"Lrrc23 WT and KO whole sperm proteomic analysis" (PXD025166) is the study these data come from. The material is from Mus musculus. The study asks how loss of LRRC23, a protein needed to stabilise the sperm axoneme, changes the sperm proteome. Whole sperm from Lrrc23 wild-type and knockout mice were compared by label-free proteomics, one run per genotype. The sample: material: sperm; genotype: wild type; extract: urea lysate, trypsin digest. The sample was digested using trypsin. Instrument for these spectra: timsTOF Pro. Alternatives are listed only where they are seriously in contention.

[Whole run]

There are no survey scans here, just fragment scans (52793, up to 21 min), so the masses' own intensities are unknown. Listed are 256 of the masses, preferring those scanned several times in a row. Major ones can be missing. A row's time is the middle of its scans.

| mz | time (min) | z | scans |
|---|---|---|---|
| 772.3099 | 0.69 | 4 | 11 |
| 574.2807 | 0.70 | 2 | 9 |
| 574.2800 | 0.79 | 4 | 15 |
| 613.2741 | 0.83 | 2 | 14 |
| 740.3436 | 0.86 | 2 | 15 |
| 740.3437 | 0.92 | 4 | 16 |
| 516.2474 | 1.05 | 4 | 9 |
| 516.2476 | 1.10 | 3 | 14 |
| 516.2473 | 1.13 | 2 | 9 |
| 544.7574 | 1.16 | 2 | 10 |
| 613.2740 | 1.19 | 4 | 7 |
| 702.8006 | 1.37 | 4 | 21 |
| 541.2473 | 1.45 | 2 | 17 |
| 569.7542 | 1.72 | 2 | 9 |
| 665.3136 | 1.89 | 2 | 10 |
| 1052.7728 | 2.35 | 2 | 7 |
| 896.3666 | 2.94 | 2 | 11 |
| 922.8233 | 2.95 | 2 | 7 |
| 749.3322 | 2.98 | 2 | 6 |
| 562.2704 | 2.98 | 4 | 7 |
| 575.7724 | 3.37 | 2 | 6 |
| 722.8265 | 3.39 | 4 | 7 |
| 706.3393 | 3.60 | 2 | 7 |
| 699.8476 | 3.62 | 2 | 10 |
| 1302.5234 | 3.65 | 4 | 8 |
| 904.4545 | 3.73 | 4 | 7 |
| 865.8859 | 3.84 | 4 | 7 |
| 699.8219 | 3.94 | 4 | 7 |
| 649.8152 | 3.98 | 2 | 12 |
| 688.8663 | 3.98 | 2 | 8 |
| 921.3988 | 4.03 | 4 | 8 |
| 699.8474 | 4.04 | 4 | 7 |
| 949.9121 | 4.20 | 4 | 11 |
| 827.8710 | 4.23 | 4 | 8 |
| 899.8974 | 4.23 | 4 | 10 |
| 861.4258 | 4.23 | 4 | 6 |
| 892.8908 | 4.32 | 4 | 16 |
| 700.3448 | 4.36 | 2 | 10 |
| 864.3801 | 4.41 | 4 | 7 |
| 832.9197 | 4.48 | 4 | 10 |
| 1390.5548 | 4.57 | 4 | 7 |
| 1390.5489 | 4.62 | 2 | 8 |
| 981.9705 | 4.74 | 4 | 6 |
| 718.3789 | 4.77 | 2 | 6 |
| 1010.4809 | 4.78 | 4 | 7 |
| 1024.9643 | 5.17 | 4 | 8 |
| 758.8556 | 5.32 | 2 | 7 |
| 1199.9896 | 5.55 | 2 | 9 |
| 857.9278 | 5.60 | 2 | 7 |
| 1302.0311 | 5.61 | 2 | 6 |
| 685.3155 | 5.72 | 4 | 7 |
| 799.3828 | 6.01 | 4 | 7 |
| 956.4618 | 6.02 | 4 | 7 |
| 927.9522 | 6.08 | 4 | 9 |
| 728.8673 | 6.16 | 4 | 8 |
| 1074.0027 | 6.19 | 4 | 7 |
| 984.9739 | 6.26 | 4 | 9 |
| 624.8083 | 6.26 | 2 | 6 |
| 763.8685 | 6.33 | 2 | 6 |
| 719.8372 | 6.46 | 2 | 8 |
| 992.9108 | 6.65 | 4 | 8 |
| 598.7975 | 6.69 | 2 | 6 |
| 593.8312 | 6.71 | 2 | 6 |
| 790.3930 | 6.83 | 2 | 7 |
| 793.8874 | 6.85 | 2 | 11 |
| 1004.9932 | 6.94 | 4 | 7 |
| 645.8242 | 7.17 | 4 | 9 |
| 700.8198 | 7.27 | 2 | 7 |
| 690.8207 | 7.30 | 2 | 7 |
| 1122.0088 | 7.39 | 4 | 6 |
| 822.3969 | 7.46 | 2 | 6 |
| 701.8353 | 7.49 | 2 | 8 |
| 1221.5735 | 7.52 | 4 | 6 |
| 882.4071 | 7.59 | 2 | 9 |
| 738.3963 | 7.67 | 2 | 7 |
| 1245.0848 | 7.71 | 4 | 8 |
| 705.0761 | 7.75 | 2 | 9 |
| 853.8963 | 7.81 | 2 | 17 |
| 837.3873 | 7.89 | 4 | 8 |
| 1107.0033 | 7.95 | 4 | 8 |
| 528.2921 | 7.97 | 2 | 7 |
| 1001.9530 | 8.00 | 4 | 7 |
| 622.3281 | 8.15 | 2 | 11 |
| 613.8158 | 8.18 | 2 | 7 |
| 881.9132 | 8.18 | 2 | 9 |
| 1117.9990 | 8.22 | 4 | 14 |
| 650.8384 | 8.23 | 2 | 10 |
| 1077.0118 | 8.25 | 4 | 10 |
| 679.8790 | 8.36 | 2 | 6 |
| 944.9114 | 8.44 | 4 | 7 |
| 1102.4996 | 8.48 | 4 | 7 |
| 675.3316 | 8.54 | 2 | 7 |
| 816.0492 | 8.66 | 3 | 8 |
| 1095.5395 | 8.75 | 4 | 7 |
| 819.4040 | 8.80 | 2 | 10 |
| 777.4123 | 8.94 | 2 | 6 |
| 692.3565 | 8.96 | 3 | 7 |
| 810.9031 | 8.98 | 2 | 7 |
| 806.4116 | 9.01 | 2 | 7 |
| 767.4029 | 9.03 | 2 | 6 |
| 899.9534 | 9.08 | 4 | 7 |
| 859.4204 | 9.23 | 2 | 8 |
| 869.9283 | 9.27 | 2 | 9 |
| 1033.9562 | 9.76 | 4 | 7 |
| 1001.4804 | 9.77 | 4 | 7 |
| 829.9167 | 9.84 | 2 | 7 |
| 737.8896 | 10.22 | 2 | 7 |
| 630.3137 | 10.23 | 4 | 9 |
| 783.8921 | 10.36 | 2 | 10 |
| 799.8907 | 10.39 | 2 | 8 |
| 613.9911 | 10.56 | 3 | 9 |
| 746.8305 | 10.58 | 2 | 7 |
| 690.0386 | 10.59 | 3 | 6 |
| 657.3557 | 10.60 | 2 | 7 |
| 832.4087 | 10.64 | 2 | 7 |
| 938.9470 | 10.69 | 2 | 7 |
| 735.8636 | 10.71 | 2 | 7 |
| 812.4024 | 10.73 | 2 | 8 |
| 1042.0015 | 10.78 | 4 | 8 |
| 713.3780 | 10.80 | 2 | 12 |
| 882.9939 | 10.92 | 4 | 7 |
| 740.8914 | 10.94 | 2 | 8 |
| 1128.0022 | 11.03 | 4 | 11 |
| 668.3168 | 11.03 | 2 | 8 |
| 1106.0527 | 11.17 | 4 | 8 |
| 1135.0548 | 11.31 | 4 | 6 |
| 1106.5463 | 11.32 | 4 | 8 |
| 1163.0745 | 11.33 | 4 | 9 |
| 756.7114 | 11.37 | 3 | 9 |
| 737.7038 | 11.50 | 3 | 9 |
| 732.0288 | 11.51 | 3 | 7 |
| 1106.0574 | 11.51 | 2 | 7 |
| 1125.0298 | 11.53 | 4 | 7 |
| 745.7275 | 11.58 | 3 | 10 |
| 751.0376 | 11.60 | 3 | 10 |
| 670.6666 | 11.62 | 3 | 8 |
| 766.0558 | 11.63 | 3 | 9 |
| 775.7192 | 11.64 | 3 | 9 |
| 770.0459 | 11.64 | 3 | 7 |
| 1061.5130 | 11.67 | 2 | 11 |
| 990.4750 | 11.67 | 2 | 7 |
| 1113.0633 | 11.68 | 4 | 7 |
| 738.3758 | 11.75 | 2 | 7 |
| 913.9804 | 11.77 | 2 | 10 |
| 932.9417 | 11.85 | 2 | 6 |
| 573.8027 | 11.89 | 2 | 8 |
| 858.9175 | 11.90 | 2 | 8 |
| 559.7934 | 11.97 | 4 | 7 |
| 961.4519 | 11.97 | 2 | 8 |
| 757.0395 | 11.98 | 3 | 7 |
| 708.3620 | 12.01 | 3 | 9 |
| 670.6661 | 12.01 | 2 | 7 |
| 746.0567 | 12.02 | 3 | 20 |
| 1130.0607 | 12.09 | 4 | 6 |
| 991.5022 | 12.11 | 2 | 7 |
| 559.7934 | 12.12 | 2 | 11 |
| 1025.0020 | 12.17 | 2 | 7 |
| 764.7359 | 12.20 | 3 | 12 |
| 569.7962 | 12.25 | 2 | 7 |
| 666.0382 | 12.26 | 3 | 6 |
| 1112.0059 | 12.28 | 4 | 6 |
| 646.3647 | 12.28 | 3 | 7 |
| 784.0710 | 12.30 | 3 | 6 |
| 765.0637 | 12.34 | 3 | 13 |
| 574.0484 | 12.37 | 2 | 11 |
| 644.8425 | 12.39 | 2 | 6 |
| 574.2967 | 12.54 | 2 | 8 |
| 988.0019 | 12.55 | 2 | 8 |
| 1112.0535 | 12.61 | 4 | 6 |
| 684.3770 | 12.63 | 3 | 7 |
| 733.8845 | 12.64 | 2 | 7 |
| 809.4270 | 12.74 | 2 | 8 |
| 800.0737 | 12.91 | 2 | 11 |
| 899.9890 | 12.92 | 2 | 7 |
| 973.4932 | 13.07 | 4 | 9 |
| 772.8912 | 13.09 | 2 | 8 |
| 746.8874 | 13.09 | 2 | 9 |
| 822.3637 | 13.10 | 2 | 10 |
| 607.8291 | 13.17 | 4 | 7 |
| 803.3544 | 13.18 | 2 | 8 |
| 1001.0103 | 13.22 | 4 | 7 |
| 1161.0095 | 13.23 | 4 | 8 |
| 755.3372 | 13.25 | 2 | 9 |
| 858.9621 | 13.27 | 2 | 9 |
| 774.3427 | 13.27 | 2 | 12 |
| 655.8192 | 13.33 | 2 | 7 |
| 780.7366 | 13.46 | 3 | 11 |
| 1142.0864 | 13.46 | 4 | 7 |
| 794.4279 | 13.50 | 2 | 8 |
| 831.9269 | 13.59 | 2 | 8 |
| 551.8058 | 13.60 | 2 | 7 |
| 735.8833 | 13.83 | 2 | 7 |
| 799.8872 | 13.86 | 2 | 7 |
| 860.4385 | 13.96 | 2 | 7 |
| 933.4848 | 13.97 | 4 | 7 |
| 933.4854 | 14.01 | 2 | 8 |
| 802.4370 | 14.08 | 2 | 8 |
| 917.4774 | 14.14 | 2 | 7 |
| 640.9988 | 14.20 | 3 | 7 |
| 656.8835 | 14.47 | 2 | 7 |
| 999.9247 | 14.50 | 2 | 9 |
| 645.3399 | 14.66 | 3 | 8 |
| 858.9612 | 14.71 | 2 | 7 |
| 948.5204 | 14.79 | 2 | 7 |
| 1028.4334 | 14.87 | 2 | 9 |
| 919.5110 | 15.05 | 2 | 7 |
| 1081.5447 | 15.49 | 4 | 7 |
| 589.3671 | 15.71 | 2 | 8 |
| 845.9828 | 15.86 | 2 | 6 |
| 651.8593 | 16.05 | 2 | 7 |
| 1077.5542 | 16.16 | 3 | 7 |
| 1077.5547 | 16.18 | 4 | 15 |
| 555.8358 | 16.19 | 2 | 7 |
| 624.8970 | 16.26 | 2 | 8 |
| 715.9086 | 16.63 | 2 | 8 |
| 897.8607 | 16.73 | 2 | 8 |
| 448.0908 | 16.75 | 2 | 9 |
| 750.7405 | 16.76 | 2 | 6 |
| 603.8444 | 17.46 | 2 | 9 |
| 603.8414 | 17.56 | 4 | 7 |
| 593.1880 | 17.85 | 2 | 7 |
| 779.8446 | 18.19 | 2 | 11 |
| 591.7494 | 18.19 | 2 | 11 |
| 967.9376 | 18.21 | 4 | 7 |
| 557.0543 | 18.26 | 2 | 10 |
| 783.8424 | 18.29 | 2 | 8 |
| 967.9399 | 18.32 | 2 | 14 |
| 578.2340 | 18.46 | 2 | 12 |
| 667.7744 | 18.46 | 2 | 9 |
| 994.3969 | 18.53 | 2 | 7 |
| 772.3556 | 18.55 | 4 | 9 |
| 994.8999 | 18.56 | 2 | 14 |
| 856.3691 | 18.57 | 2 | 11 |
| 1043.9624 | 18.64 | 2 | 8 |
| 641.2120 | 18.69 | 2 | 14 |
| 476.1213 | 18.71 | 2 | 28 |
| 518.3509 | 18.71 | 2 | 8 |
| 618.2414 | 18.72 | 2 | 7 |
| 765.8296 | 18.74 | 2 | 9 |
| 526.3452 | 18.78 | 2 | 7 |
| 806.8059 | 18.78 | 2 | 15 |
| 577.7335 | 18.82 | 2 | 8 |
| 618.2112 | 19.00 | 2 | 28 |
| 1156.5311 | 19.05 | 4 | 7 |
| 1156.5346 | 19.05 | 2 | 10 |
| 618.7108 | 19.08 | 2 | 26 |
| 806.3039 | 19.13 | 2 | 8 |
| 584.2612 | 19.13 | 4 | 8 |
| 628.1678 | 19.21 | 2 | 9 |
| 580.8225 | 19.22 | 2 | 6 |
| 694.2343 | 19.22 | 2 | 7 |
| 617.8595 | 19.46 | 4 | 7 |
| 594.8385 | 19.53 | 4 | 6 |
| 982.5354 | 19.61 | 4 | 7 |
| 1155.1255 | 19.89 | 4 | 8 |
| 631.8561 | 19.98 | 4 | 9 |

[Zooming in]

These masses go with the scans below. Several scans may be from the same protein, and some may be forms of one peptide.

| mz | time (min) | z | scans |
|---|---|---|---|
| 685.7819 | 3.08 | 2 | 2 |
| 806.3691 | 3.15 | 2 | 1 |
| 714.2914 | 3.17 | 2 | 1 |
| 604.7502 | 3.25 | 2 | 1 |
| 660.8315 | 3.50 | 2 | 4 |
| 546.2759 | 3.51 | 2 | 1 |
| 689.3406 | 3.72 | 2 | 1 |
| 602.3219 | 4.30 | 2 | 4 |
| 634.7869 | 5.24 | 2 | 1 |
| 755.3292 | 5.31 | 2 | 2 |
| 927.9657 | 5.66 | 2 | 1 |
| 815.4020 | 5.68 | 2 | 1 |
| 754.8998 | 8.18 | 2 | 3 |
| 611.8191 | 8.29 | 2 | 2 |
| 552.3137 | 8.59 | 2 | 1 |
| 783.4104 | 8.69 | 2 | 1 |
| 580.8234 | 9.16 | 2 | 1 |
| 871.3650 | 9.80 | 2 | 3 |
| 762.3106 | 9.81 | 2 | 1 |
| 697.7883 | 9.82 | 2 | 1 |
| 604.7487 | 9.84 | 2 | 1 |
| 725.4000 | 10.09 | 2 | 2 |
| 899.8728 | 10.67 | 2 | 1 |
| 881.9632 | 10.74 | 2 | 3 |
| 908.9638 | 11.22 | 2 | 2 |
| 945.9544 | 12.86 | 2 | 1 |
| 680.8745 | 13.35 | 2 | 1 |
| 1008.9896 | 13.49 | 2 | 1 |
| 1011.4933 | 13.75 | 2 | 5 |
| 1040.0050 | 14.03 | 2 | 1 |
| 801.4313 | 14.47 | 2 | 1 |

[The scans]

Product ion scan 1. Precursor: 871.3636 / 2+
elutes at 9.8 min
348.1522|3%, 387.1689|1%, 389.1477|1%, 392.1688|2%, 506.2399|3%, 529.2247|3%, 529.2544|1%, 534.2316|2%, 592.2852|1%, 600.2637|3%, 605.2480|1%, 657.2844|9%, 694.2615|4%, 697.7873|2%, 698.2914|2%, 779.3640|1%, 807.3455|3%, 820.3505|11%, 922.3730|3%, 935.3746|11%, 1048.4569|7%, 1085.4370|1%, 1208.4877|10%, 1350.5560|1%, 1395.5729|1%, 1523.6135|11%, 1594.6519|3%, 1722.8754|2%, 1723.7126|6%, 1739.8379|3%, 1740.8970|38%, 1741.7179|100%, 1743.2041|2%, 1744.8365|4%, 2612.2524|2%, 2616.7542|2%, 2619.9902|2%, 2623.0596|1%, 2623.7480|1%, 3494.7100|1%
Explained peaks:
y3 +GC[+57.0215]R	392.1688
y4 +H	529.2247
y5 +A	600.2637
y6 +G	657.2844
y7 +Y	820.3505
y8 +D	935.3746
y9 +L	1048.4569
y10 +C[+57.0215]	1208.4877
y11²⁺ +W	697.7873
y12 +E	1523.6135
y13 +A	1594.6519
b3 +FAE	348.1522
b4 +W	534.2316
b5 +C[+57.0215]	694.2615
b6 +L	807.3455
b7 +D	922.3730
b8 +Y	1085.4370
b11 +GAH	1350.5560
a4	506.2399
p	1741.7179
int. C[+57.0215]LD	389.1477
y11²⁺ iso1	698.2914
Assignment: FAEWC[+57.0215]LDYGAHGC[+57.0215]R
Probability correct: 0.99
Protein: LanC-like protein 2 (Lancl2, Q9JJK2)

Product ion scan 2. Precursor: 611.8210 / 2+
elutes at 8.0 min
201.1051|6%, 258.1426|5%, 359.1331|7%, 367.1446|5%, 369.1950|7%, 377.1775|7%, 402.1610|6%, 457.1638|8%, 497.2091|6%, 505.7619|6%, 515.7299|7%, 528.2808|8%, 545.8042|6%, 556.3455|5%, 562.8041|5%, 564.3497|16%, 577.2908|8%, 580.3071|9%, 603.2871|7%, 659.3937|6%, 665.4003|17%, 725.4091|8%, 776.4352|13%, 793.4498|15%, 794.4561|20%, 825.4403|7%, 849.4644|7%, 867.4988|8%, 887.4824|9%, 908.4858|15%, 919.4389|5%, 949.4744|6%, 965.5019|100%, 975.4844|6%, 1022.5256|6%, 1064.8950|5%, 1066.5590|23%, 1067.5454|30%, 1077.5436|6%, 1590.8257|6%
Explained peaks:
y4	564.3497
y5 +T	665.4003
y6 +Q	793.4498
y7 +D	908.4858
y8 +G	965.5019
y9 +T	1066.5590
b2 +[+57.0215]-VT	258.1426
y6-NH3	776.4352
int. TGDQ	402.1610
Assignment: [+57.0215]-VTGDQTYLLR
Probability correct: 0.85
Protein: LanC-like protein 2 (Lancl2, Q9JJK2)

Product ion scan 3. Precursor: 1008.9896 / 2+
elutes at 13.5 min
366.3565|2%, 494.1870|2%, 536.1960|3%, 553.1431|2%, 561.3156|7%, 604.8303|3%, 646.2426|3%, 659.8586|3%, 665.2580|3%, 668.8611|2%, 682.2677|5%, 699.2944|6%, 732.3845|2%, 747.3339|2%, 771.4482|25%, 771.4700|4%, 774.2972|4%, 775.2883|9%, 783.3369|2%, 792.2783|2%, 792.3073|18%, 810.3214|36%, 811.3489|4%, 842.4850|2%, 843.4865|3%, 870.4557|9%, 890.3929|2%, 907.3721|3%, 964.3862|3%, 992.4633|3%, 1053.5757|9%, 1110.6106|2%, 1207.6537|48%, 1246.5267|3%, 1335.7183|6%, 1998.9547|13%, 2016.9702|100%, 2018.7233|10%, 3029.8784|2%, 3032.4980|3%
Explained peaks:
y4	561.3156
y6 +PL	771.4482
y7 +A	842.4850
y9 +PN	1053.5757
y10 +G	1110.6106
y11 +P	1207.6537
y12 +Q	1335.7183
y13²⁺ +Q	732.3845
b6	682.2677
b7 +Q	810.3214
b8 +P	907.3721
b9 +G	964.3862
b12 +PNA	1246.5267
y12-NH3²⁺	659.8586
b5-H2O	536.1960
b7-H2O	792.3073
p	2016.9702
Assignment: DYSTSQQPGPNAPLSWIR
Probability correct: 0.90
Protein: Chitinase domain-containing protein 1 (Chid1, Q922Q9)

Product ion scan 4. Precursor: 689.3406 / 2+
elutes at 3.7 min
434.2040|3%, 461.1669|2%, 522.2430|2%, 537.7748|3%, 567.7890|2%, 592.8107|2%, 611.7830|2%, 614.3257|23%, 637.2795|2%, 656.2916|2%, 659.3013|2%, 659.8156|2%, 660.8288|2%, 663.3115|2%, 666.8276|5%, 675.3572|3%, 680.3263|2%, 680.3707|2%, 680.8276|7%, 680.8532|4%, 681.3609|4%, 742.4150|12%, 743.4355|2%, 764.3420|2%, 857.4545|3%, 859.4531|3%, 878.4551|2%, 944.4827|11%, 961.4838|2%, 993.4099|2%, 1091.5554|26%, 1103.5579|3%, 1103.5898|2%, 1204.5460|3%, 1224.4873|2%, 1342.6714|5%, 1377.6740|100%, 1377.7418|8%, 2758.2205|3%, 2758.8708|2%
Explained peaks:
y5	614.3257
y6 +K	742.4150
y7 +D	857.4545
y8 +S	944.4827
y9 +F	1091.5554
b3 +[+57.0215]-TQF	434.2040
y9-NH3²⁺	537.7748
p-H2O²⁺	680.3263
p-NH3²⁺	680.8276
p	1377.6740
Assignment: [+57.0215]-TQFSDKPVQDR
Probability correct: 0.65
Protein: Chitinase domain-containing protein 1 (Chid1, Q922Q9), if the peptide is right

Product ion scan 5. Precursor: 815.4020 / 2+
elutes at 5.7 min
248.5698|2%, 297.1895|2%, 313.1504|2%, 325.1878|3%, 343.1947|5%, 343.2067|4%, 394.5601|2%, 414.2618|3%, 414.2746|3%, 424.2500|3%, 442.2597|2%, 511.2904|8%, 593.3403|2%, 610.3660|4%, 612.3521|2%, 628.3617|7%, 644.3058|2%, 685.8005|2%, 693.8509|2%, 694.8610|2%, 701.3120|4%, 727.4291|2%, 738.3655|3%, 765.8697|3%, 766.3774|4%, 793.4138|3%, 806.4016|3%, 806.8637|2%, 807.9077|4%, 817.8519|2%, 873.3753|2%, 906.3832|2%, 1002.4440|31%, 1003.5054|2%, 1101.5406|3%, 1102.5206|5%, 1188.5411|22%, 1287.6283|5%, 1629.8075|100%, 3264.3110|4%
Explained peaks:
y10	1002.4440
y12 +SV	1188.5411
y13²⁺ +V	644.3058
y14²⁺ +V	693.8509
y16²⁺ +GS	765.8697
b4	343.1947
b5 +V	442.2597
b7 +SV	628.3617
b4-H2O	325.1878
b5-H2O	424.2500
b6-H2O	511.2904
p-H2O²⁺	806.4016
p	1629.8075
y16²⁺ iso1	766.3774
Assignment: VGSVVSVPSHSSASSDK
Probability correct: 0.90
Protein: Arf-GAP domain and FG repeat-containing protein 1 (Agfg1, Q8K2K6)

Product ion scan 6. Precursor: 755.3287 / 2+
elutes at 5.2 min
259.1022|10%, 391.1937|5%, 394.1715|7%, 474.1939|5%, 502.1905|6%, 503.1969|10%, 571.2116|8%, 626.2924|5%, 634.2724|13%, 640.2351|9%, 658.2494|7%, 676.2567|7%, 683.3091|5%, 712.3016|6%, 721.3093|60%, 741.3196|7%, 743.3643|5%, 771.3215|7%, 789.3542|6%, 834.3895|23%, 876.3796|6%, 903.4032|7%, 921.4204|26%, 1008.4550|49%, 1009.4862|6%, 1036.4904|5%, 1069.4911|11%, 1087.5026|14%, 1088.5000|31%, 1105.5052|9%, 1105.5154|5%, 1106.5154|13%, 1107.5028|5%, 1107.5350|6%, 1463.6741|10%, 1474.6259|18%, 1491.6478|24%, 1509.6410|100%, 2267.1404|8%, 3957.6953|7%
Explained peaks:
y3 +TDR	391.1937
y5 +NE	634.2724
y6 +S	721.3093
y7 +L	834.3895
y8 +S	921.4204
y9 +S	1008.4550
y10 +P	1105.5154
y12²⁺ +N[-17.0265]Y	683.3091
b5	502.1905
b7 +SS	676.2567
b8 +L	789.3542
b9 +S	876.3796
y8-H2O	903.4032
y10-H2O	1087.5026
y10-NH3	1088.5000
b6-H2O	571.2116
b7-H2O	658.2494
b8-H2O	771.3215
a5	474.1939
p	1509.6410
Assignment: SGN[-17.0265]YPSSLSNETDR
Probability correct: 0.55
Protein: LanC-like protein 2 (Lancl2, Q9JJK2), if the peptide is right

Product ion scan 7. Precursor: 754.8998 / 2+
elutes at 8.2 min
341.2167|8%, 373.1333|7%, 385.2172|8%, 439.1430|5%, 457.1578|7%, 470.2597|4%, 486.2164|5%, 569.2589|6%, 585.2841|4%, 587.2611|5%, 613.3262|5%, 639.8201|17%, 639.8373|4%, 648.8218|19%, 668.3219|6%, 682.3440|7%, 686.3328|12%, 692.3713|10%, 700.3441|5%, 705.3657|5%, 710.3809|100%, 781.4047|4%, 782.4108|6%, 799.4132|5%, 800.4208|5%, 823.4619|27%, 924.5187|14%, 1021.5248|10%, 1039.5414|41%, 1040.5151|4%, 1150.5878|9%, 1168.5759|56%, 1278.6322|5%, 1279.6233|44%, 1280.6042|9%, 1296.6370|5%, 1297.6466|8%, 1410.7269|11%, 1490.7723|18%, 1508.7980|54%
Explained peaks:
y3 +HTK	385.2172
y5 +DL	613.3262
y6 +P	710.3809
y7 +L	823.4619
y8 +T	924.5187
y9 +D	1039.5414
y10 +E	1168.5759
y11 +Q	1296.6370
y11²⁺	648.8218
y12²⁺ +L	705.3657
b3 +VLQ	341.2167
b4 +E	470.2597
b5 +D	585.2841
b6 +T	686.3328
b7 +L	799.4132
y6-H2O	692.3713
y9-H2O	1021.5248
y11-H2O	1278.6322
y11-NH3	1279.6233
y11-H2O²⁺	639.8201
b6-H2O	668.3219
b7-H2O	781.4047
p	1508.7980
int. QED	373.1333
int. LQED	486.2164
Assignment: VLQEDTLPDLHTK
Probability correct: 0.99
Protein: Basigin (Bsg, P18572)

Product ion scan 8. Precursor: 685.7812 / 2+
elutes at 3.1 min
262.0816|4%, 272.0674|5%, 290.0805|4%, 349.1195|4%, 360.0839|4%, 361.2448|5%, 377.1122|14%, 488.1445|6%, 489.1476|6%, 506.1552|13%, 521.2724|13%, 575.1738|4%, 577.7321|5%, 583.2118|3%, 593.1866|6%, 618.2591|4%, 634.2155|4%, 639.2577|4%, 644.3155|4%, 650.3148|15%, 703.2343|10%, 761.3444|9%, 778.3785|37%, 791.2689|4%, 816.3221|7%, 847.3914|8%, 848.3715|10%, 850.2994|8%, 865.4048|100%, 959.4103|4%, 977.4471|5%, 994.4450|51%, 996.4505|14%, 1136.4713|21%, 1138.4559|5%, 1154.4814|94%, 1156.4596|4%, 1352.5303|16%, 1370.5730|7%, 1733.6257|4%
Explained peaks:
y3 +ITK	361.2448
y4 +C[+57.0215]	521.2724
y5 +E	650.3148
y6 +Q	778.3785
y7 +S	865.4048
y8 +E	994.4450
y9 +C[+57.0215]	1154.4814
b3 +SEC[+57.0215]	377.1122
b4 +E	506.1552
b5 +S	593.1866
b7 +QE	850.2994
y6-NH3	761.3444
y7-H2O	847.3914
y7-NH3	848.3715
y9-H2O	1136.4713
b4-H2O	488.1445
b5-H2O	575.1738
b6-H2O	703.2343
a3	349.1195
int. EC[+57.0215]-H2O	272.0674
int. EC[+57.0215]	290.0805
Assignment: SEC[+57.0215]ESQEC[+57.0215]ITK
Probability correct: 0.99
Protein: LanC-like protein 2 (Lancl2, Q9JJK2)

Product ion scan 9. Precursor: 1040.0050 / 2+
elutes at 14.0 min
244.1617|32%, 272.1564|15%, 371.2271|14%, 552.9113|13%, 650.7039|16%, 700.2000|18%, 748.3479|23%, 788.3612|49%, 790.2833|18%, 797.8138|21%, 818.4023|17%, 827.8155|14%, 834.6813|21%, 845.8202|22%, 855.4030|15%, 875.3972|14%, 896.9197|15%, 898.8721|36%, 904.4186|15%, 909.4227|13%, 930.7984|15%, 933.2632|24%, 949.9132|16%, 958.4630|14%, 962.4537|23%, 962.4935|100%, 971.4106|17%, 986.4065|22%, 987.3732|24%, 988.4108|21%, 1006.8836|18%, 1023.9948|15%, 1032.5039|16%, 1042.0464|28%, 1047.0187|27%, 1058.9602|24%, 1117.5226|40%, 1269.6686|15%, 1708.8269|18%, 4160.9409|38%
Explained peaks: none made
Assignment: not identified

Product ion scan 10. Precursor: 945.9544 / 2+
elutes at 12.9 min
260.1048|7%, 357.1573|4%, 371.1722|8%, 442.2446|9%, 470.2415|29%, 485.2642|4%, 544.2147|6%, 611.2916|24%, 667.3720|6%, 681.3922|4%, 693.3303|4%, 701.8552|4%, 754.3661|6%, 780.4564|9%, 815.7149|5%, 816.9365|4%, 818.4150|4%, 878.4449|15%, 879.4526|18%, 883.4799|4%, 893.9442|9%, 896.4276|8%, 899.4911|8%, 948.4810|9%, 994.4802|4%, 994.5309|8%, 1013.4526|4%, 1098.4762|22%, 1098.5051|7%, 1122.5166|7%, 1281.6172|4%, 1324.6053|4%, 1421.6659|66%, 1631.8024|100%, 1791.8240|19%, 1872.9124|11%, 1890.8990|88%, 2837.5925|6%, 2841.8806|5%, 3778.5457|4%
Explained peaks:
y5	611.2916
y8 +PGL	878.4449
y10 +ED	1122.5166
y12 +TT	1324.6053
y13 +P	1421.6659
y15 +PL	1631.8024
y16 +C[+57.0215]	1791.8240
y16²⁺	896.4276
b2 +VC[+57.0215]	260.1048
b3 +P	357.1573
b4 +L	470.2415
b9	1013.4526
a4	442.2446
p	1890.8990
int. C[+57.0215]PL	371.1722
Assignment: VC[+57.0215]PLPTTEDPGLPFHPN
Probability correct: 0.99
Protein: LanC-like protein 2 (Lancl2, Q9JJK2)

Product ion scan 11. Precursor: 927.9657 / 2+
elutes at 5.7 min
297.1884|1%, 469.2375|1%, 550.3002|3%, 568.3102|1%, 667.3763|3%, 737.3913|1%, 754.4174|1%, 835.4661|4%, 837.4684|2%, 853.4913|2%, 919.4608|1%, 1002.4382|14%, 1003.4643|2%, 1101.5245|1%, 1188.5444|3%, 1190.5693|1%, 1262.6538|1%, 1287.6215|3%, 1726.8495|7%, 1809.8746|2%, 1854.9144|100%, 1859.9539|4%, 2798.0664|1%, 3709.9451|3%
Explained peaks:
y10	1002.4382
y11 +V	1101.5245
y12 +S	1188.5444
y13 +V	1287.6215
y18	1726.8495
b5	469.2375
b6 +V	568.3102
b7 +V	667.3763
b8 +S	754.4174
b9 +V	853.4913
b6-H2O	550.3002
b9-H2O	835.4661
a3	297.1884
p-NH3²⁺	919.4608
p	1854.9144
Assignment: [+57.0215]-APVGSVVSVPSHSSASSDK
Probability correct: 0.35
Protein: Arf-GAP domain and FG repeat-containing protein 1 (Agfg1, Q8K2K6), if the peptide is right

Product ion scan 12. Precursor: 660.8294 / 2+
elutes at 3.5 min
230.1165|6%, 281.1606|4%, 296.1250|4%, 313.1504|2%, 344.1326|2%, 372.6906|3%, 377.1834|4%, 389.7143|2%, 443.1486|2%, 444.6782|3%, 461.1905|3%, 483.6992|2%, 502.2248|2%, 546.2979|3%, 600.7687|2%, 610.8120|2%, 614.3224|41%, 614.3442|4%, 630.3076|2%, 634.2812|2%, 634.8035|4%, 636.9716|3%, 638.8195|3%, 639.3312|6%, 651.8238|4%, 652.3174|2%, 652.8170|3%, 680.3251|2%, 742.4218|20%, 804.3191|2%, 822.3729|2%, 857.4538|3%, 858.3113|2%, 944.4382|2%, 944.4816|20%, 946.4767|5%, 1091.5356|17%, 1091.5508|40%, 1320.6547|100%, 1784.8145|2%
Explained peaks:
y5	614.3224
y6 +K	742.4218
y7 +D	857.4538
y8 +S	944.4816
y9 +F	1091.5508
b2 +TQ	230.1165
b3 +F	377.1834
p-H2O²⁺	651.8238
p-NH3²⁺	652.3174
p	1320.6547
p-NH3²⁺ iso1	652.8170
Assignment: TQFSDKPVQDR
Probability correct: 0.99
Protein: Chitinase domain-containing protein 1 (Chid1, Q922Q9)

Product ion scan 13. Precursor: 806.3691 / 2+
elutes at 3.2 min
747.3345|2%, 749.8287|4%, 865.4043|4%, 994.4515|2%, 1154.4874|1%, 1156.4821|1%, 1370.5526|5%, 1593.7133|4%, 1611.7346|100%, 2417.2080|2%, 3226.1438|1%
Against scan 8, the neutral mass is about 241.18 Da heavier. Recurring here: that scan's y7, y8 and y9. Shifted by that mass: scan 8's b4 to 747.3345 (b6 here).
Explained peaks:
y7	865.4043
y8 +E	994.4515
y9 +C[+57.0215]	1154.4874
y11 +SE	1370.5526
y12²⁺ +K	749.8287
b6	747.3345
p	1611.7346
Assignment: LKSEC[+57.0215]ESQEC[+57.0215]ITK
Probability correct: 0.90
Protein: LanC-like protein 2 (Lancl2, Q9JJK2)

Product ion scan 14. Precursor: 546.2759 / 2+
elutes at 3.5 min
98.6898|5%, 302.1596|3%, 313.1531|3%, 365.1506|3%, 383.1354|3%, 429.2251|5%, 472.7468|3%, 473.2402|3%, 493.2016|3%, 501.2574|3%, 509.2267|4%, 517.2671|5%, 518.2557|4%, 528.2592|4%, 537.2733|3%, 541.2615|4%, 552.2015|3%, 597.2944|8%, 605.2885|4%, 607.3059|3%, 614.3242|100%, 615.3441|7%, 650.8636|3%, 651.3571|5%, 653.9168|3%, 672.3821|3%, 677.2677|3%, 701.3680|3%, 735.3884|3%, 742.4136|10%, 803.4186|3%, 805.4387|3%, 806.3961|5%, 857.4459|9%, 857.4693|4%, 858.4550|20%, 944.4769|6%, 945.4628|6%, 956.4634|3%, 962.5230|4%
Compared with scan 12, the neutral mass is about 229.11 Da lighter. Shared peaks include that scan's y5, y6, y7 and y8.
Explained peaks:
y4	517.2671
y5 +P	614.3242
y6 +K	742.4136
y7 +D	857.4459
y7²⁺	429.2251
y8 +S	944.4769
y8²⁺	472.7468
y5-NH3	597.2944
p-H2O²⁺	537.2733
Assignment: FSDKPVQDR
Probability correct: 0.99
Protein: Chitinase domain-containing protein 1 (Chid1, Q922Q9)

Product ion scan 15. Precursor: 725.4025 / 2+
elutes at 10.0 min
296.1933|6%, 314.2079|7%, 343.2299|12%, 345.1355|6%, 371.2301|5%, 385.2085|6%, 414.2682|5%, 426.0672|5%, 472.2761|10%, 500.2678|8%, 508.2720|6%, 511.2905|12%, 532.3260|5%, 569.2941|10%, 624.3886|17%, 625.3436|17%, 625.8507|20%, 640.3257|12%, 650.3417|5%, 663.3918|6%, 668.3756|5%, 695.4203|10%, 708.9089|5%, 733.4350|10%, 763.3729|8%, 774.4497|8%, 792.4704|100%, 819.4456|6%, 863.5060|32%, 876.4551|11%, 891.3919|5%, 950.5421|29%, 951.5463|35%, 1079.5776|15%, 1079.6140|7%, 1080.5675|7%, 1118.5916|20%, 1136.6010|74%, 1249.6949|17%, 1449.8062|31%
Explained peaks:
y4	511.2905
y5 +L	624.3886
y6 +A	695.4203
y7 +P	792.4704
y8 +A	863.5060
y9 +S	950.5421
y10 +E	1079.5776
y11 +G	1136.6010
y12 +L	1249.6949
y12²⁺	625.3436
b3 +SLL	314.2079
b4 +G	371.2301
b5 +E	500.2678
y11-H2O	1118.5916
b3-H2O	296.1933
b6-H2O	569.2941
b7-H2O	640.3257
a5	472.2761
p	1449.8062
int. PALHL	532.3260
y12²⁺ iso1	625.8507
y9 iso1	951.5463
Assignment: SLLGESAPALHLNK
Probability correct: 0.99
Protein: Arf-GAP domain and FG repeat-containing protein 1 (Agfg1, Q8K2K6)

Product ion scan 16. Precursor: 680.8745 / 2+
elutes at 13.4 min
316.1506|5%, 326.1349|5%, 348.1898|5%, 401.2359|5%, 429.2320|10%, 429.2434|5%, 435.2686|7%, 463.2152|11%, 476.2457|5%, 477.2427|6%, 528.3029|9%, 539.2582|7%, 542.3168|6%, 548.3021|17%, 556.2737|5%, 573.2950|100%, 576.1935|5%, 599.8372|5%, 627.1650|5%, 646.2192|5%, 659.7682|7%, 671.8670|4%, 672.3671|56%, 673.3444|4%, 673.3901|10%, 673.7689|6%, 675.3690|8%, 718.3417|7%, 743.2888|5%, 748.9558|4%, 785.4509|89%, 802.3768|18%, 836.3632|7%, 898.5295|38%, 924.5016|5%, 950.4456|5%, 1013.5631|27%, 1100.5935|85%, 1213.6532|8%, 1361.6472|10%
Explained peaks:
y4	476.2457
y5 +P	573.2950
y6 +V	672.3671
y7 +L	785.4509
y8 +I	898.5295
y9 +D	1013.5631
y10 +S	1100.5935
b3 +FLS	348.1898
b4 +D	463.2152
y5-NH3	556.2737
p-H2O²⁺	671.8670
int. LSD	316.1506
int. LSDI	429.2320
Assignment: FLSDILVPETAR
Probability correct: 0.99
Protein: LanC-like protein 2 (Lancl2, Q9JJK2)

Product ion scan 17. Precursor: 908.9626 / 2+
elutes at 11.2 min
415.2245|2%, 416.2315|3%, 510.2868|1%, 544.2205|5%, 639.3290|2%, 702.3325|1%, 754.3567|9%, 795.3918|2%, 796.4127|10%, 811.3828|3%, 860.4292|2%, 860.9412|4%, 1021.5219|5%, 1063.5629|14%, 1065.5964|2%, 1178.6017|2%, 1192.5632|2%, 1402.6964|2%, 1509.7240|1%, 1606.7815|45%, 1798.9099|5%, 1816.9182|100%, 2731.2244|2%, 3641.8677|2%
Explained peaks:
y4	415.2245
y7 +PFH	796.4127
y10 +PGL	1063.5629
y11 +D	1178.6017
y14 +TTE	1509.7240
y15 +P	1606.7815
y16²⁺ +L	860.4292
b5	510.2868
b6 +E	639.3290
b7 +D	754.3567
b10 +PGL	1021.5219
b13 +PFH	1402.6964
y15-NH3²⁺	795.3918
p	1816.9182
int. PTTED	544.2205
Assignment: PLPTTEDPGLPFHPNGK
Probability correct: 0.95
Protein: LanC-like protein 2 (Lancl2, Q9JJK2)

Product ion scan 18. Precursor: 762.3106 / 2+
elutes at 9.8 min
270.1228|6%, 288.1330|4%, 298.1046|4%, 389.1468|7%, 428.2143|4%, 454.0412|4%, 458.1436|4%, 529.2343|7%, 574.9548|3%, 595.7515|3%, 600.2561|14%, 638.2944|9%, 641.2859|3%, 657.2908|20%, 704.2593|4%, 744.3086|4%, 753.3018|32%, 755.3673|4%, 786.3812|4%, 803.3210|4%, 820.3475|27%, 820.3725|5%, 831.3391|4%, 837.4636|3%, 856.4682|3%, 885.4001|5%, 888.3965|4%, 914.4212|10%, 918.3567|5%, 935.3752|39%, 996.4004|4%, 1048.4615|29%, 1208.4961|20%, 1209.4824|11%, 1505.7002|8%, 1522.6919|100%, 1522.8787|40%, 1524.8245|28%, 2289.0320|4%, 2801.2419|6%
Against scan 1, the neutral mass is about 218.11 Da lighter. The peaks in common include that scan's y4, y5, y6, y7, y8, y9 and y10. Moved by the same mass: scan 1's b7 to 704.2593 (b5 here).
Explained peaks:
y4	529.2343
y5 +A	600.2561
y6 +G	657.2908
y7 +Y	820.3475
y8 +D	935.3752
y9 +L	1048.4615
y10 +C[+57.0215]	1208.4961
b5	704.2593
y7-NH3	803.3210
y8-NH3	918.3567
y10-H2O²⁺	595.7515
b3-H2O	458.1436
a2	288.1330
p-H2O²⁺	753.3018
int. C[+57.0215]LD	389.1468
Assignment: EWC[+57.0215]LDYGAHGC[+57.0215]R
Probability correct: 0.99
Protein: LanC-like protein 2 (Lancl2, Q9JJK2)

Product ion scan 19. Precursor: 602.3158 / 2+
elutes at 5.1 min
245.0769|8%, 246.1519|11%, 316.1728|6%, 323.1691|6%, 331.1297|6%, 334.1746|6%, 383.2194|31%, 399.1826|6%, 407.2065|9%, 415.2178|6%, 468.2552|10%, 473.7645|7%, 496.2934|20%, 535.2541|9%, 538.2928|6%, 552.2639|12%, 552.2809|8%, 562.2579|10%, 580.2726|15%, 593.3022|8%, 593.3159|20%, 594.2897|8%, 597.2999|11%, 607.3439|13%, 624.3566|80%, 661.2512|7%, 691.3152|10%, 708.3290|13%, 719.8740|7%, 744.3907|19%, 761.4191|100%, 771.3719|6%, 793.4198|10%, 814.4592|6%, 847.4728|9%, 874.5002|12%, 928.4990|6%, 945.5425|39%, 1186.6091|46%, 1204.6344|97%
Explained peaks:
y2 +AR	246.1519
y3 +H	383.2194
y4 +L	496.2934
y5 +Q	624.3566
y6 +H	761.4191
y7 +L	874.5002
y8 +A	945.5425
b5	580.2726
b6 +Q	708.3290
y6-NH3	744.3907
y8-NH3	928.4990
b5-H2O	562.2579
b6-NH3	691.3152
a5	552.2809
p-H2O²⁺	593.3159
Assignment: EEALHQLHAR
Probability correct: 0.99
Protein: 26S proteasome non-ATPase regulatory subunit 9 (Psmd9, Q9CR00)

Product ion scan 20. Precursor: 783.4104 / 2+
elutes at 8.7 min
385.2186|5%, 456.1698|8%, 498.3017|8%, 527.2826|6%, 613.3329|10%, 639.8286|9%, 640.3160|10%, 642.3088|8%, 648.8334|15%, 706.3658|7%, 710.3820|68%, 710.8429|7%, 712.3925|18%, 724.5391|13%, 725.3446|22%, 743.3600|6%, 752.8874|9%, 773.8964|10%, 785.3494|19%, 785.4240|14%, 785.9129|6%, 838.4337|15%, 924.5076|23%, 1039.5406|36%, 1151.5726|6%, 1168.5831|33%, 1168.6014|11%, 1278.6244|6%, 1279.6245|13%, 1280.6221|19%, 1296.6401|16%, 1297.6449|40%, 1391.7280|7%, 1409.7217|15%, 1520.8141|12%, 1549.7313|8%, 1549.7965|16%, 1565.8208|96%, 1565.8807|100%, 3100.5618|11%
Against scan 7, this peptide measures about 57.02 Da heavier. Shared peaks include scan 7's y3, y5, y6, y8, y9, y10 and y11. Moved by the same mass: scan 7's b4 to 527.2826, b5 to 642.3088, b6 to 743.3600.
Explained peaks:
y3 +HTK	385.2186
y4 +L	498.3017
y5 +D	613.3329
y6 +P	710.3820
y8 +TL	924.5076
y9 +D	1039.5406
y10 +E	1168.5831
y11 +Q	1296.6401
y12 +L	1409.7217
b4	527.2826
b5 +D	642.3088
b6 +T	743.3600
y11-H2O	1278.6244
y11-NH3	1279.6245
y11-NH3²⁺	640.3160
y12-H2O	1391.7280
b6-H2O	725.3446
b7-H2O	838.4337
p	1565.8208
y11-NH3 iso1	1280.6221
Assignment: [+57.0215]-VLQEDTLPDLHTK
Probability correct: 0.85
Protein: Basigin (Bsg, P18572)

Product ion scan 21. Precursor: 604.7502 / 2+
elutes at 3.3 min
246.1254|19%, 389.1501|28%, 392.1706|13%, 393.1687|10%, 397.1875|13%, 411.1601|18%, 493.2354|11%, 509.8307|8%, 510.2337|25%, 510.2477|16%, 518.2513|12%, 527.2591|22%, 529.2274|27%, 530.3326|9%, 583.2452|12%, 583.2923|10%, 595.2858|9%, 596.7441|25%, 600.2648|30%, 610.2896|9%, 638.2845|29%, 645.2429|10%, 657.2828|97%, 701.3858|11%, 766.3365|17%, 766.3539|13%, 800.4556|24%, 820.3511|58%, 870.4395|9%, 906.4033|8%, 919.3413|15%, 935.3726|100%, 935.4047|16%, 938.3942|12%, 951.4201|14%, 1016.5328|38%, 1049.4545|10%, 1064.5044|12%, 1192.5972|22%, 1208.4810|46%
Compared with scan 18, this peptide measures about 315.12 Da lighter. Recurring here: scan 18's y4, y5, y6, y7 and y8.
Explained peaks:
y3 +GC[+57.0215]R	392.1706
y4 +H	529.2274
y5 +A	600.2648
y6 +G	657.2828
y7 +Y	820.3511
y8 +D	935.3726
b3 +C[+57.0215]LD	389.1501
y5-NH3	583.2452
a2	246.1254
p	1208.4810
Assignment: C[+57.0215]LDYGAHGC[+57.0215]R
Probability correct: 0.99
Protein: LanC-like protein 2 (Lancl2, Q9JJK2)

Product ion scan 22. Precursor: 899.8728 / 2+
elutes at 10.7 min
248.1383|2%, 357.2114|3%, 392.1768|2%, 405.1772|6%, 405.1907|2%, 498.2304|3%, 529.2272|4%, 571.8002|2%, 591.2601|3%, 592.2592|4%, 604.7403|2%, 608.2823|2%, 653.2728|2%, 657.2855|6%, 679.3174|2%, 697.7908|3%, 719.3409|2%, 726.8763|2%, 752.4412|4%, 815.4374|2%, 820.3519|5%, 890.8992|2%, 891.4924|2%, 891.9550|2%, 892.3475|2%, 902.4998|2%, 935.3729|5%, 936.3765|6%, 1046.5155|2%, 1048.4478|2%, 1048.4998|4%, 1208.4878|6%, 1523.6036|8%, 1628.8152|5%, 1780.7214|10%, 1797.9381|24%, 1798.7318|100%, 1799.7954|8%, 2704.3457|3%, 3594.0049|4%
Against scan 1, the neutral mass is about 57.02 Da heavier. The peaks in common include that scan's y4, y6, y7, y8, y9, y10, y11²⁺ and y12. Shifted by that mass: that scan's b3 to 405.1772, b4 to 591.2601.
Explained peaks:
y3 +GC[+57.0215]R	392.1768
y4 +H	529.2272
y6 +GA	657.2855
y7 +Y	820.3519
y8 +D	935.3729
y9 +L	1048.4478
y10 +C[+57.0215]	1208.4878
y10²⁺	604.7403
y11²⁺ +W	697.7908
y12 +E	1523.6036
b3 +[+57.0215]-FAE	405.1772
b4 +W	591.2601
a2	248.1383
p	1798.7318
y8 iso1	936.3765
Assignment: [+57.0215]-FAEWC[+57.0215]LDYGAHGC[+57.0215]R
Probability correct: 0.75
Protein: LanC-like protein 2 (Lancl2, Q9JJK2), if the peptide is right

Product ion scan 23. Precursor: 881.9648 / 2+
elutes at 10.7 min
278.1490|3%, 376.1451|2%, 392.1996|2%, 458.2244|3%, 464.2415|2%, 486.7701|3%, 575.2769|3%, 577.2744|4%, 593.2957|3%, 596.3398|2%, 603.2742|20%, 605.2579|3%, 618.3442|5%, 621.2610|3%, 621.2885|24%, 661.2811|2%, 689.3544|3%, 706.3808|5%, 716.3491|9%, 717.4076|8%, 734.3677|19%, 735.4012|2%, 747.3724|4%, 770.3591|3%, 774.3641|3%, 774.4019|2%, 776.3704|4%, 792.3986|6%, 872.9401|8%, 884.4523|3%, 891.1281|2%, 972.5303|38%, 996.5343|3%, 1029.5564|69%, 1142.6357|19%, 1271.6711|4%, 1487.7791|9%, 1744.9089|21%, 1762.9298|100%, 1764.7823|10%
Explained peaks:
y6	618.3442
y7 +V	717.4076
y10 +PGT	972.5303
y10²⁺	486.7701
y11 +G	1029.5564
y12 +I	1142.6357
y13 +E	1271.6711
b5	621.2885
b6 +I	734.3677
b5-H2O	603.2742
b6-H2O	716.3491
b7-NH3	774.3641
p-H2O²⁺	872.9401
int. LNTE	458.2244
Assignment: YLNTEIGPGTVGETAIK
Probability correct: 0.90
Protein: LanC-like protein 2 (Lancl2, Q9JJK2)

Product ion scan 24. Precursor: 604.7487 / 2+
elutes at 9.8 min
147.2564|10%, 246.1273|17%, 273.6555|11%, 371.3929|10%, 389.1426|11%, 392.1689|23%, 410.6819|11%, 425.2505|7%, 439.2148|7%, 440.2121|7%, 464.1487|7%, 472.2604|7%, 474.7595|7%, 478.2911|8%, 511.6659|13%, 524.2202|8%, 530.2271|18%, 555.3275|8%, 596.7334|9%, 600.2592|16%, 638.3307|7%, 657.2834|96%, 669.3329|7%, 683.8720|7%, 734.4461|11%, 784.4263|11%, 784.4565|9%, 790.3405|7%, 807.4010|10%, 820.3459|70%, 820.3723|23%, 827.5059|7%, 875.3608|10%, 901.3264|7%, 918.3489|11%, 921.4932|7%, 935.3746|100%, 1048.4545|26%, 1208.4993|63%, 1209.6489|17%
The same precursor as scan 21, but 7 min later. Shared peaks include scan 21's b3, y3, y5, y6, y7 and y8.
Explained peaks:
y3 +GC[+57.0215]R	392.1689
y5 +AH	600.2592
y6 +G	657.2834
y7 +Y	820.3459
y7²⁺	410.6819
y8 +D	935.3746
y9 +L	1048.4545
b3 +C[+57.0215]LD	389.1426
y8-NH3	918.3489
a2	246.1273
Assignment: C[+57.0215]LDYGAHGC[+57.0215]R
Probability correct: 0.99
Protein: LanC-like protein 2 (Lancl2, Q9JJK2)

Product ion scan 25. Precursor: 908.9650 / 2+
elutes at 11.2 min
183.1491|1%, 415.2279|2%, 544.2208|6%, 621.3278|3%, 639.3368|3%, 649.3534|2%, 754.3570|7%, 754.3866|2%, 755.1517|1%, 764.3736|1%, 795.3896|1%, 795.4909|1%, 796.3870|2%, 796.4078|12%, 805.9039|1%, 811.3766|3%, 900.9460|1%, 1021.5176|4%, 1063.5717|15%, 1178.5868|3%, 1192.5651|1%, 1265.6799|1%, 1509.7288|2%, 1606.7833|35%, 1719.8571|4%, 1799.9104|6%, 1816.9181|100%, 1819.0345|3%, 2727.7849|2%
Same precursor as scan 17 and at about the same time. Recurring here: scan 17's b7, b10, y4, y7, y10, y11, y14 and y15.
Explained peaks:
y4	415.2279
y7 +PFH	796.4078
y10 +PGL	1063.5717
y11 +D	1178.5868
y14 +TTE	1509.7288
y15 +P	1606.7833
y16 +L	1719.8571
b6	639.3368
b7 +D	754.3570
b10 +PGL	1021.5176
y15-NH3²⁺	795.3896
b6-H2O	621.3278
a2	183.1491
p	1816.9181
int. PTTED	544.2208
Assignment: PLPTTEDPGLPFHPNGK
Probability correct: 0.90
Protein: LanC-like protein 2 (Lancl2, Q9JJK2)

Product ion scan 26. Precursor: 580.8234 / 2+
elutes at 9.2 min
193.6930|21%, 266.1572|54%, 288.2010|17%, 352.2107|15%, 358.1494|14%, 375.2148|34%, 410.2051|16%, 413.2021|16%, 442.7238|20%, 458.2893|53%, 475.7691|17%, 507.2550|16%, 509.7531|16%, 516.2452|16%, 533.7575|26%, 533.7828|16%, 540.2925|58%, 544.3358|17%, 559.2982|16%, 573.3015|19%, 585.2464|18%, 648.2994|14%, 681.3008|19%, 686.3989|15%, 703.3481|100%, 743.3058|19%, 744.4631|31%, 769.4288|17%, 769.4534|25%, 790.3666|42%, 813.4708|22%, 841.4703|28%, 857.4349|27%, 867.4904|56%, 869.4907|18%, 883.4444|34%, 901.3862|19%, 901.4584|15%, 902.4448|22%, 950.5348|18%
Explained peaks:
y4	458.2893
y7 +VFY	867.4904
b4	540.2925
b5 +Y	703.3481
b7 +PT	901.4584
b3-H2O	375.2148
b7-H2O	883.4444
a2	266.1572
int. VFY	410.2051
int. VFYP	507.2550
Assignment: H[+57.0215]VVFYPTLK
Probability correct: 0.20
Other possibilities: [+57.0215]-HVVFYPTLK (confidence 0.15)
The peaks do not settle the modification site.
Protein: Chitinase domain-containing protein 1 (Chid1, Q922Q9), if the peptide is right

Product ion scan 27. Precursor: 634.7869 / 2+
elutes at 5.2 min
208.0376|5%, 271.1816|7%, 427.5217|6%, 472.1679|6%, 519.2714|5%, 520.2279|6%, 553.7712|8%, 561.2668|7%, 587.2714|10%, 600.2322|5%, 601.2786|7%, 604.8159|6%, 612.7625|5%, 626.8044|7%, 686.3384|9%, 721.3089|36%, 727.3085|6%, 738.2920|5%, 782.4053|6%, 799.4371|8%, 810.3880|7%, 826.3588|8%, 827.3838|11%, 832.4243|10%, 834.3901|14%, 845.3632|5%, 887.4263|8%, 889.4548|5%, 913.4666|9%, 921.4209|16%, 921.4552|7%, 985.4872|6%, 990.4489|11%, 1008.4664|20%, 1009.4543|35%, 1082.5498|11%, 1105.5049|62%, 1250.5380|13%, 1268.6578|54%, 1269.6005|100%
Explained peaks:
y4	520.2279
y6 +SN	721.3089
y7 +L	834.3901
y8 +S	921.4209
y10 +PS	1105.5049
y9-H2O	990.4489
Assignment: YPSSLSNETDR
Probability correct: 0.99
Protein: LanC-like protein 2 (Lancl2, Q9JJK2)

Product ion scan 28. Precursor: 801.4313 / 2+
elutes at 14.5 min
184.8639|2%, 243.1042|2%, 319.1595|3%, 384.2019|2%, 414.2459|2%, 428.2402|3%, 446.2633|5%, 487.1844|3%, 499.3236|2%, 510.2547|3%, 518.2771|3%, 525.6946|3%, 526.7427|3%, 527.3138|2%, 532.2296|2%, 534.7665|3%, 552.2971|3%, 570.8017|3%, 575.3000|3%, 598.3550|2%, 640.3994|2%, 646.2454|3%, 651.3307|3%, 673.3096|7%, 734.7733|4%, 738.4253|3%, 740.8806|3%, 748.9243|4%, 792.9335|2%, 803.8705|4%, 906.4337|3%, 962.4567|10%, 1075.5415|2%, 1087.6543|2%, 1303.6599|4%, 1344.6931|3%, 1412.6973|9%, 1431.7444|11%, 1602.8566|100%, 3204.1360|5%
Explained peaks:
y4	446.2633
y5 +E	575.3000
y8 +QQM	962.4567
y9 +L	1075.5415
y11 +DL	1303.6599
y12 +K	1431.7444
b4	527.3138
b5 +L	640.3994
a4	499.3236
Assignment: [+57.0215]-IKDLLQQMEEGLK
Probability correct: 0.85
Protein: LanC-like protein 2 (Lancl2, Q9JJK2)

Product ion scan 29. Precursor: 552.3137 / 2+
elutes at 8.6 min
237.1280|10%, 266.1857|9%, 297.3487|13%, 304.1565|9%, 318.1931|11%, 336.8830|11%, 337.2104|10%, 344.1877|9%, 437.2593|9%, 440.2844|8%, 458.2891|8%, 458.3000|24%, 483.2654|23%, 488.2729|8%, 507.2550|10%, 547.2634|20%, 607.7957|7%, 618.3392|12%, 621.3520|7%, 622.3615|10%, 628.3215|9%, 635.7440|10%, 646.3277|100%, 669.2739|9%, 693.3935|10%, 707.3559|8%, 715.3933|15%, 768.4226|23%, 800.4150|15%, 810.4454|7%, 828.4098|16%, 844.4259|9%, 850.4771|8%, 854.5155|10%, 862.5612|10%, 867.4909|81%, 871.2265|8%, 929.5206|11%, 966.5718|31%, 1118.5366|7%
Explained peaks:
y4	458.3000
y5 +Y	621.3520
y6 +F	768.4226
y7 +V	867.4909
y8 +V	966.5718
b2 +HV	237.1280
b4 +VF	483.2654
b5 +Y	646.3277
b7 +PT	844.4259
y4-H2O	440.2844
b3-H2O	318.1931
b5-H2O	628.3215
int. VFYP	507.2550
Assignment: HVVFYPTLK
Probability correct: 0.99
Protein: Chitinase domain-containing protein 1 (Chid1, Q922Q9)

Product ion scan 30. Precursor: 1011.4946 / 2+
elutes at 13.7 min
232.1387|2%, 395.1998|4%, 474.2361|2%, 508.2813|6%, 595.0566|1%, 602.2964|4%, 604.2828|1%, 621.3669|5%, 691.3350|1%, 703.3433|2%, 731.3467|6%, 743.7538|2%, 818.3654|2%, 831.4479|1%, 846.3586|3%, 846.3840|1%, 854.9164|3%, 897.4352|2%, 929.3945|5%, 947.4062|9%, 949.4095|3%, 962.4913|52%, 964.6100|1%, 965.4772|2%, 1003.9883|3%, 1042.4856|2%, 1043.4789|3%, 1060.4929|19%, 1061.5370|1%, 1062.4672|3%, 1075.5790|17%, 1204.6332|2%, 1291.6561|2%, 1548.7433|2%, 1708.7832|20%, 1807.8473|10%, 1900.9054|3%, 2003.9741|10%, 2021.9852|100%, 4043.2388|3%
Explained peaks:
y2 +GR	232.1387
y3 +Y	395.1998
y4 +L	508.2813
y5 +L	621.3669
y8 +PDE	962.4913
y9 +L	1075.5790
y10 +E	1204.6332
y11 +S	1291.6561
y13 +QE	1548.7433
y14 +C[+57.0215]	1708.7832
y15 +V	1807.8473
b4	474.2361
b5 +Q	602.2964
b6 +E	731.3467
b7 +S	818.3654
b8 +E	947.4062
b9 +L	1060.4929
y14-NH3²⁺	846.3840
b8-H2O	929.3945
b9-H2O	1042.4856
b9-NH3	1043.4789
a6	703.3433
p	2021.9852
Assignment: TIVC[+57.0215]QESELPDELLYGR
Probability correct: 0.99
Protein: LanC-like protein 2 (Lancl2, Q9JJK2)

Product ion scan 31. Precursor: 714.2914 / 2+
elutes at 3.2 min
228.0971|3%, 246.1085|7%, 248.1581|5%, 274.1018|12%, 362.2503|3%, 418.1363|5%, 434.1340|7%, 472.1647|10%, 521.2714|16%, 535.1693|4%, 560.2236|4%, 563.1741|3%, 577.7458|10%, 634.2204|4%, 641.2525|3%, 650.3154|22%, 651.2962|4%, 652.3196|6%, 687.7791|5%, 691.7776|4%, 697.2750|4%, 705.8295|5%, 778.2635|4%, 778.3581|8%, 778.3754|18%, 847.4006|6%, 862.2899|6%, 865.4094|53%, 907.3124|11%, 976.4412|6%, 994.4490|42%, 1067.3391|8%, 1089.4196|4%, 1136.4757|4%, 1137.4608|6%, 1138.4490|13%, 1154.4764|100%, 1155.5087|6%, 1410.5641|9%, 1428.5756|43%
Explained peaks:
y2 +TK	248.1581
y4 +C[+57.0215]I	521.2714
y5 +E	650.3154
y6 +Q	778.3754
y7 +S	865.4094
y8 +E	994.4490
y9 +C[+57.0215]	1154.4764
y9²⁺	577.7458
b2 +[+57.0215]-SE	274.1018
b3 +C[+57.0215]	434.1340
b4 +E	563.1741
b6 +SQ	778.2635
b7 +E	907.3124
b8 +C[+57.0215]	1067.3391
y7-H2O	847.4006
y8-H2O	976.4412
y9-H2O	1136.4757
y9-NH3	1137.4608
a2	246.1085
int. QEC[+57.0215]	418.1363
Assignment: [+57.0215]-SEC[+57.0215]ESQEC[+57.0215]ITK
Probability correct: 0.40
Other possibilities: SE[+57.0215]C[+57.0215]ESQEC[+57.0215]ITK (confidence 0.25)
The peaks do not settle the modification site.
Protein: LanC-like protein 2 (Lancl2, Q9JJK2), if the peptide is right

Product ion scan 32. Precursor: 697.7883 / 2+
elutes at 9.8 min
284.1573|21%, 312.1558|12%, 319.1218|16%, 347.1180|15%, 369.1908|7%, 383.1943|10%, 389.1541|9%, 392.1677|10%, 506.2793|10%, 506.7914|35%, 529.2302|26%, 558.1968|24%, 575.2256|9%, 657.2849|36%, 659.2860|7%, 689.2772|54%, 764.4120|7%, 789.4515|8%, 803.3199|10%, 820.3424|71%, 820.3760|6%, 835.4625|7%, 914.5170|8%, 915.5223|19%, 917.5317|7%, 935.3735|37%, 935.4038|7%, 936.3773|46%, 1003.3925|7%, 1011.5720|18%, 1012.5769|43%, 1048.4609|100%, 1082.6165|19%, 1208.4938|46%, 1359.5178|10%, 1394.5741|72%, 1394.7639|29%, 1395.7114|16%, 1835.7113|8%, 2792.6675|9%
Against scan 18, this peptide measures about 129.04 Da lighter. Recurring here: that scan's y4, y6, y7, y8, y9 and y10. Moved by the same mass: that scan's b5 to 575.2256 (b4 here).
Explained peaks:
y3 +GC[+57.0215]R	392.1677
y4 +H	529.2302
y6 +GA	657.2849
y7 +Y	820.3424
y8 +D	935.3735
y9 +L	1048.4609
y10 +C[+57.0215]	1208.4938
b2 +WC[+57.0215]	347.1180
b4 +LD	575.2256
b8	1003.3925
y7-NH3	803.3199
a2	319.1218
p-NH3²⁺	689.2772
p	1394.5741
Assignment: WC[+57.0215]LDYGAHGC[+57.0215]R
Probability correct: 0.99
Protein: LanC-like protein 2 (Lancl2, Q9JJK2)

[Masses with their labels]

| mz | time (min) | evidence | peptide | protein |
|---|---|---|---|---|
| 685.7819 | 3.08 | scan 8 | SEC[+57.0215]ESQEC[+57.0215]ITK | Lancl2 |
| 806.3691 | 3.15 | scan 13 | LKSEC[+57.0215]ESQEC[+57.0215]ITK | Lancl2 |
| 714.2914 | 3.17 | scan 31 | [+57.0215]-SEC[+57.0215]ESQEC[+57.0215]ITK (only a guess) | Lancl2, if the peptide is right |
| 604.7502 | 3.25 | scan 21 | C[+57.0215]LDYGAHGC[+57.0215]R | Lancl2 |
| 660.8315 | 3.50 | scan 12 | TQFSDKPVQDR | Chid1 |
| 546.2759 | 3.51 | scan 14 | FSDKPVQDR | Chid1 |
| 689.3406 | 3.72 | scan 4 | [+57.0215]-TQFSDKPVQDR (uncertain) | Chid1, if the peptide is right |
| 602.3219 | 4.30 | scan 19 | EEALHQLHAR | Psmd9 |
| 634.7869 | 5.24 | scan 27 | YPSSLSNETDR | Lancl2 |
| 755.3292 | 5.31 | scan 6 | SGN[-17.0265]YPSSLSNETDR (uncertain) | Lancl2, if the peptide is right |
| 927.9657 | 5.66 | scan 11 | [+57.0215]-APVGSVVSVPSHSSASSDK (only a guess) | Agfg1, if the peptide is right |
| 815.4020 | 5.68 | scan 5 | VGSVVSVPSHSSASSDK | Agfg1 |
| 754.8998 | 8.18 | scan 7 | VLQEDTLPDLHTK | Bsg |
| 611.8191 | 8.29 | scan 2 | [+57.0215]-VTGDQTYLLR | Lancl2 |
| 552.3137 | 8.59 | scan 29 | HVVFYPTLK | Chid1 |
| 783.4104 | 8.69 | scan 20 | [+57.0215]-VLQEDTLPDLHTK | Bsg |
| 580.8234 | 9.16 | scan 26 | H[+57.0215]VVFYPTLK (only a guess) | Chid1, if the peptide is right |
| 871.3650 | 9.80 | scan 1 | FAEWC[+57.0215]LDYGAHGC[+57.0215]R | Lancl2 |
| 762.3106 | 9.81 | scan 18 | EWC[+57.0215]LDYGAHGC[+57.0215]R | Lancl2 |
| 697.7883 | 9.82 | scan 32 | WC[+57.0215]LDYGAHGC[+57.0215]R | Lancl2 |
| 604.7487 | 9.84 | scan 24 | C[+57.0215]LDYGAHGC[+57.0215]R | Lancl2 |
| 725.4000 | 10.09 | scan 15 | SLLGESAPALHLNK | Agfg1 |
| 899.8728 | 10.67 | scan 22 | [+57.0215]-FAEWC[+57.0215]LDYGAHGC[+57.0215]R (uncertain) | Lancl2, if the peptide is right |
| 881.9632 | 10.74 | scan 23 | YLNTEIGPGTVGETAIK | Lancl2 |
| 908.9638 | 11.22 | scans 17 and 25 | PLPTTEDPGLPFHPNGK | Lancl2 |
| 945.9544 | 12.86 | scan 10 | VC[+57.0215]PLPTTEDPGLPFHPN | Lancl2 |
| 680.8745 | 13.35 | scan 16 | FLSDILVPETAR | Lancl2 |
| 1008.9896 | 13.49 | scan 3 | DYSTSQQPGPNAPLSWIR | Chid1 |
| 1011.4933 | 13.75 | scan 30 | TIVC[+57.0215]QESELPDELLYGR | Lancl2 |
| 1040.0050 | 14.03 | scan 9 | unlabelled | - |
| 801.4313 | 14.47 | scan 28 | [+57.0215]-IKDLLQQMEEGLK | Lancl2 |

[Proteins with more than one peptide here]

- Scans 1, 2, 8, 10, 13, 16, 17, 18, 21, 23, 24, 25, 27, 28, 30 and 32: 14 peptides of LanC-like protein 2 (Lancl2, Q9JJK2). These scans cover residues 50-68, 81-93, 119-128, 165-177, 184-200, 209-225, 306-316, 396-409 and 427-438 of its 450 residues. Scans 6, 22 and 31 may belong here too.
- Scans 3, 12, 14 and 29: 4 peptides of Chitinase domain-containing protein 1 (Chid1, Q922Q9). These scans cover residues 38-48, 262-279 and 353-361 of its 393 residues. Scans 4 and 26 may belong here too.
- Scans 5 and 15: 2 peptides of Arf-GAP domain and FG repeat-containing protein 1 (Agfg1, Q8K2K6). These scans cover residues 162-175 and 357-373 of its 561 residues. Scan 11 may belong here too.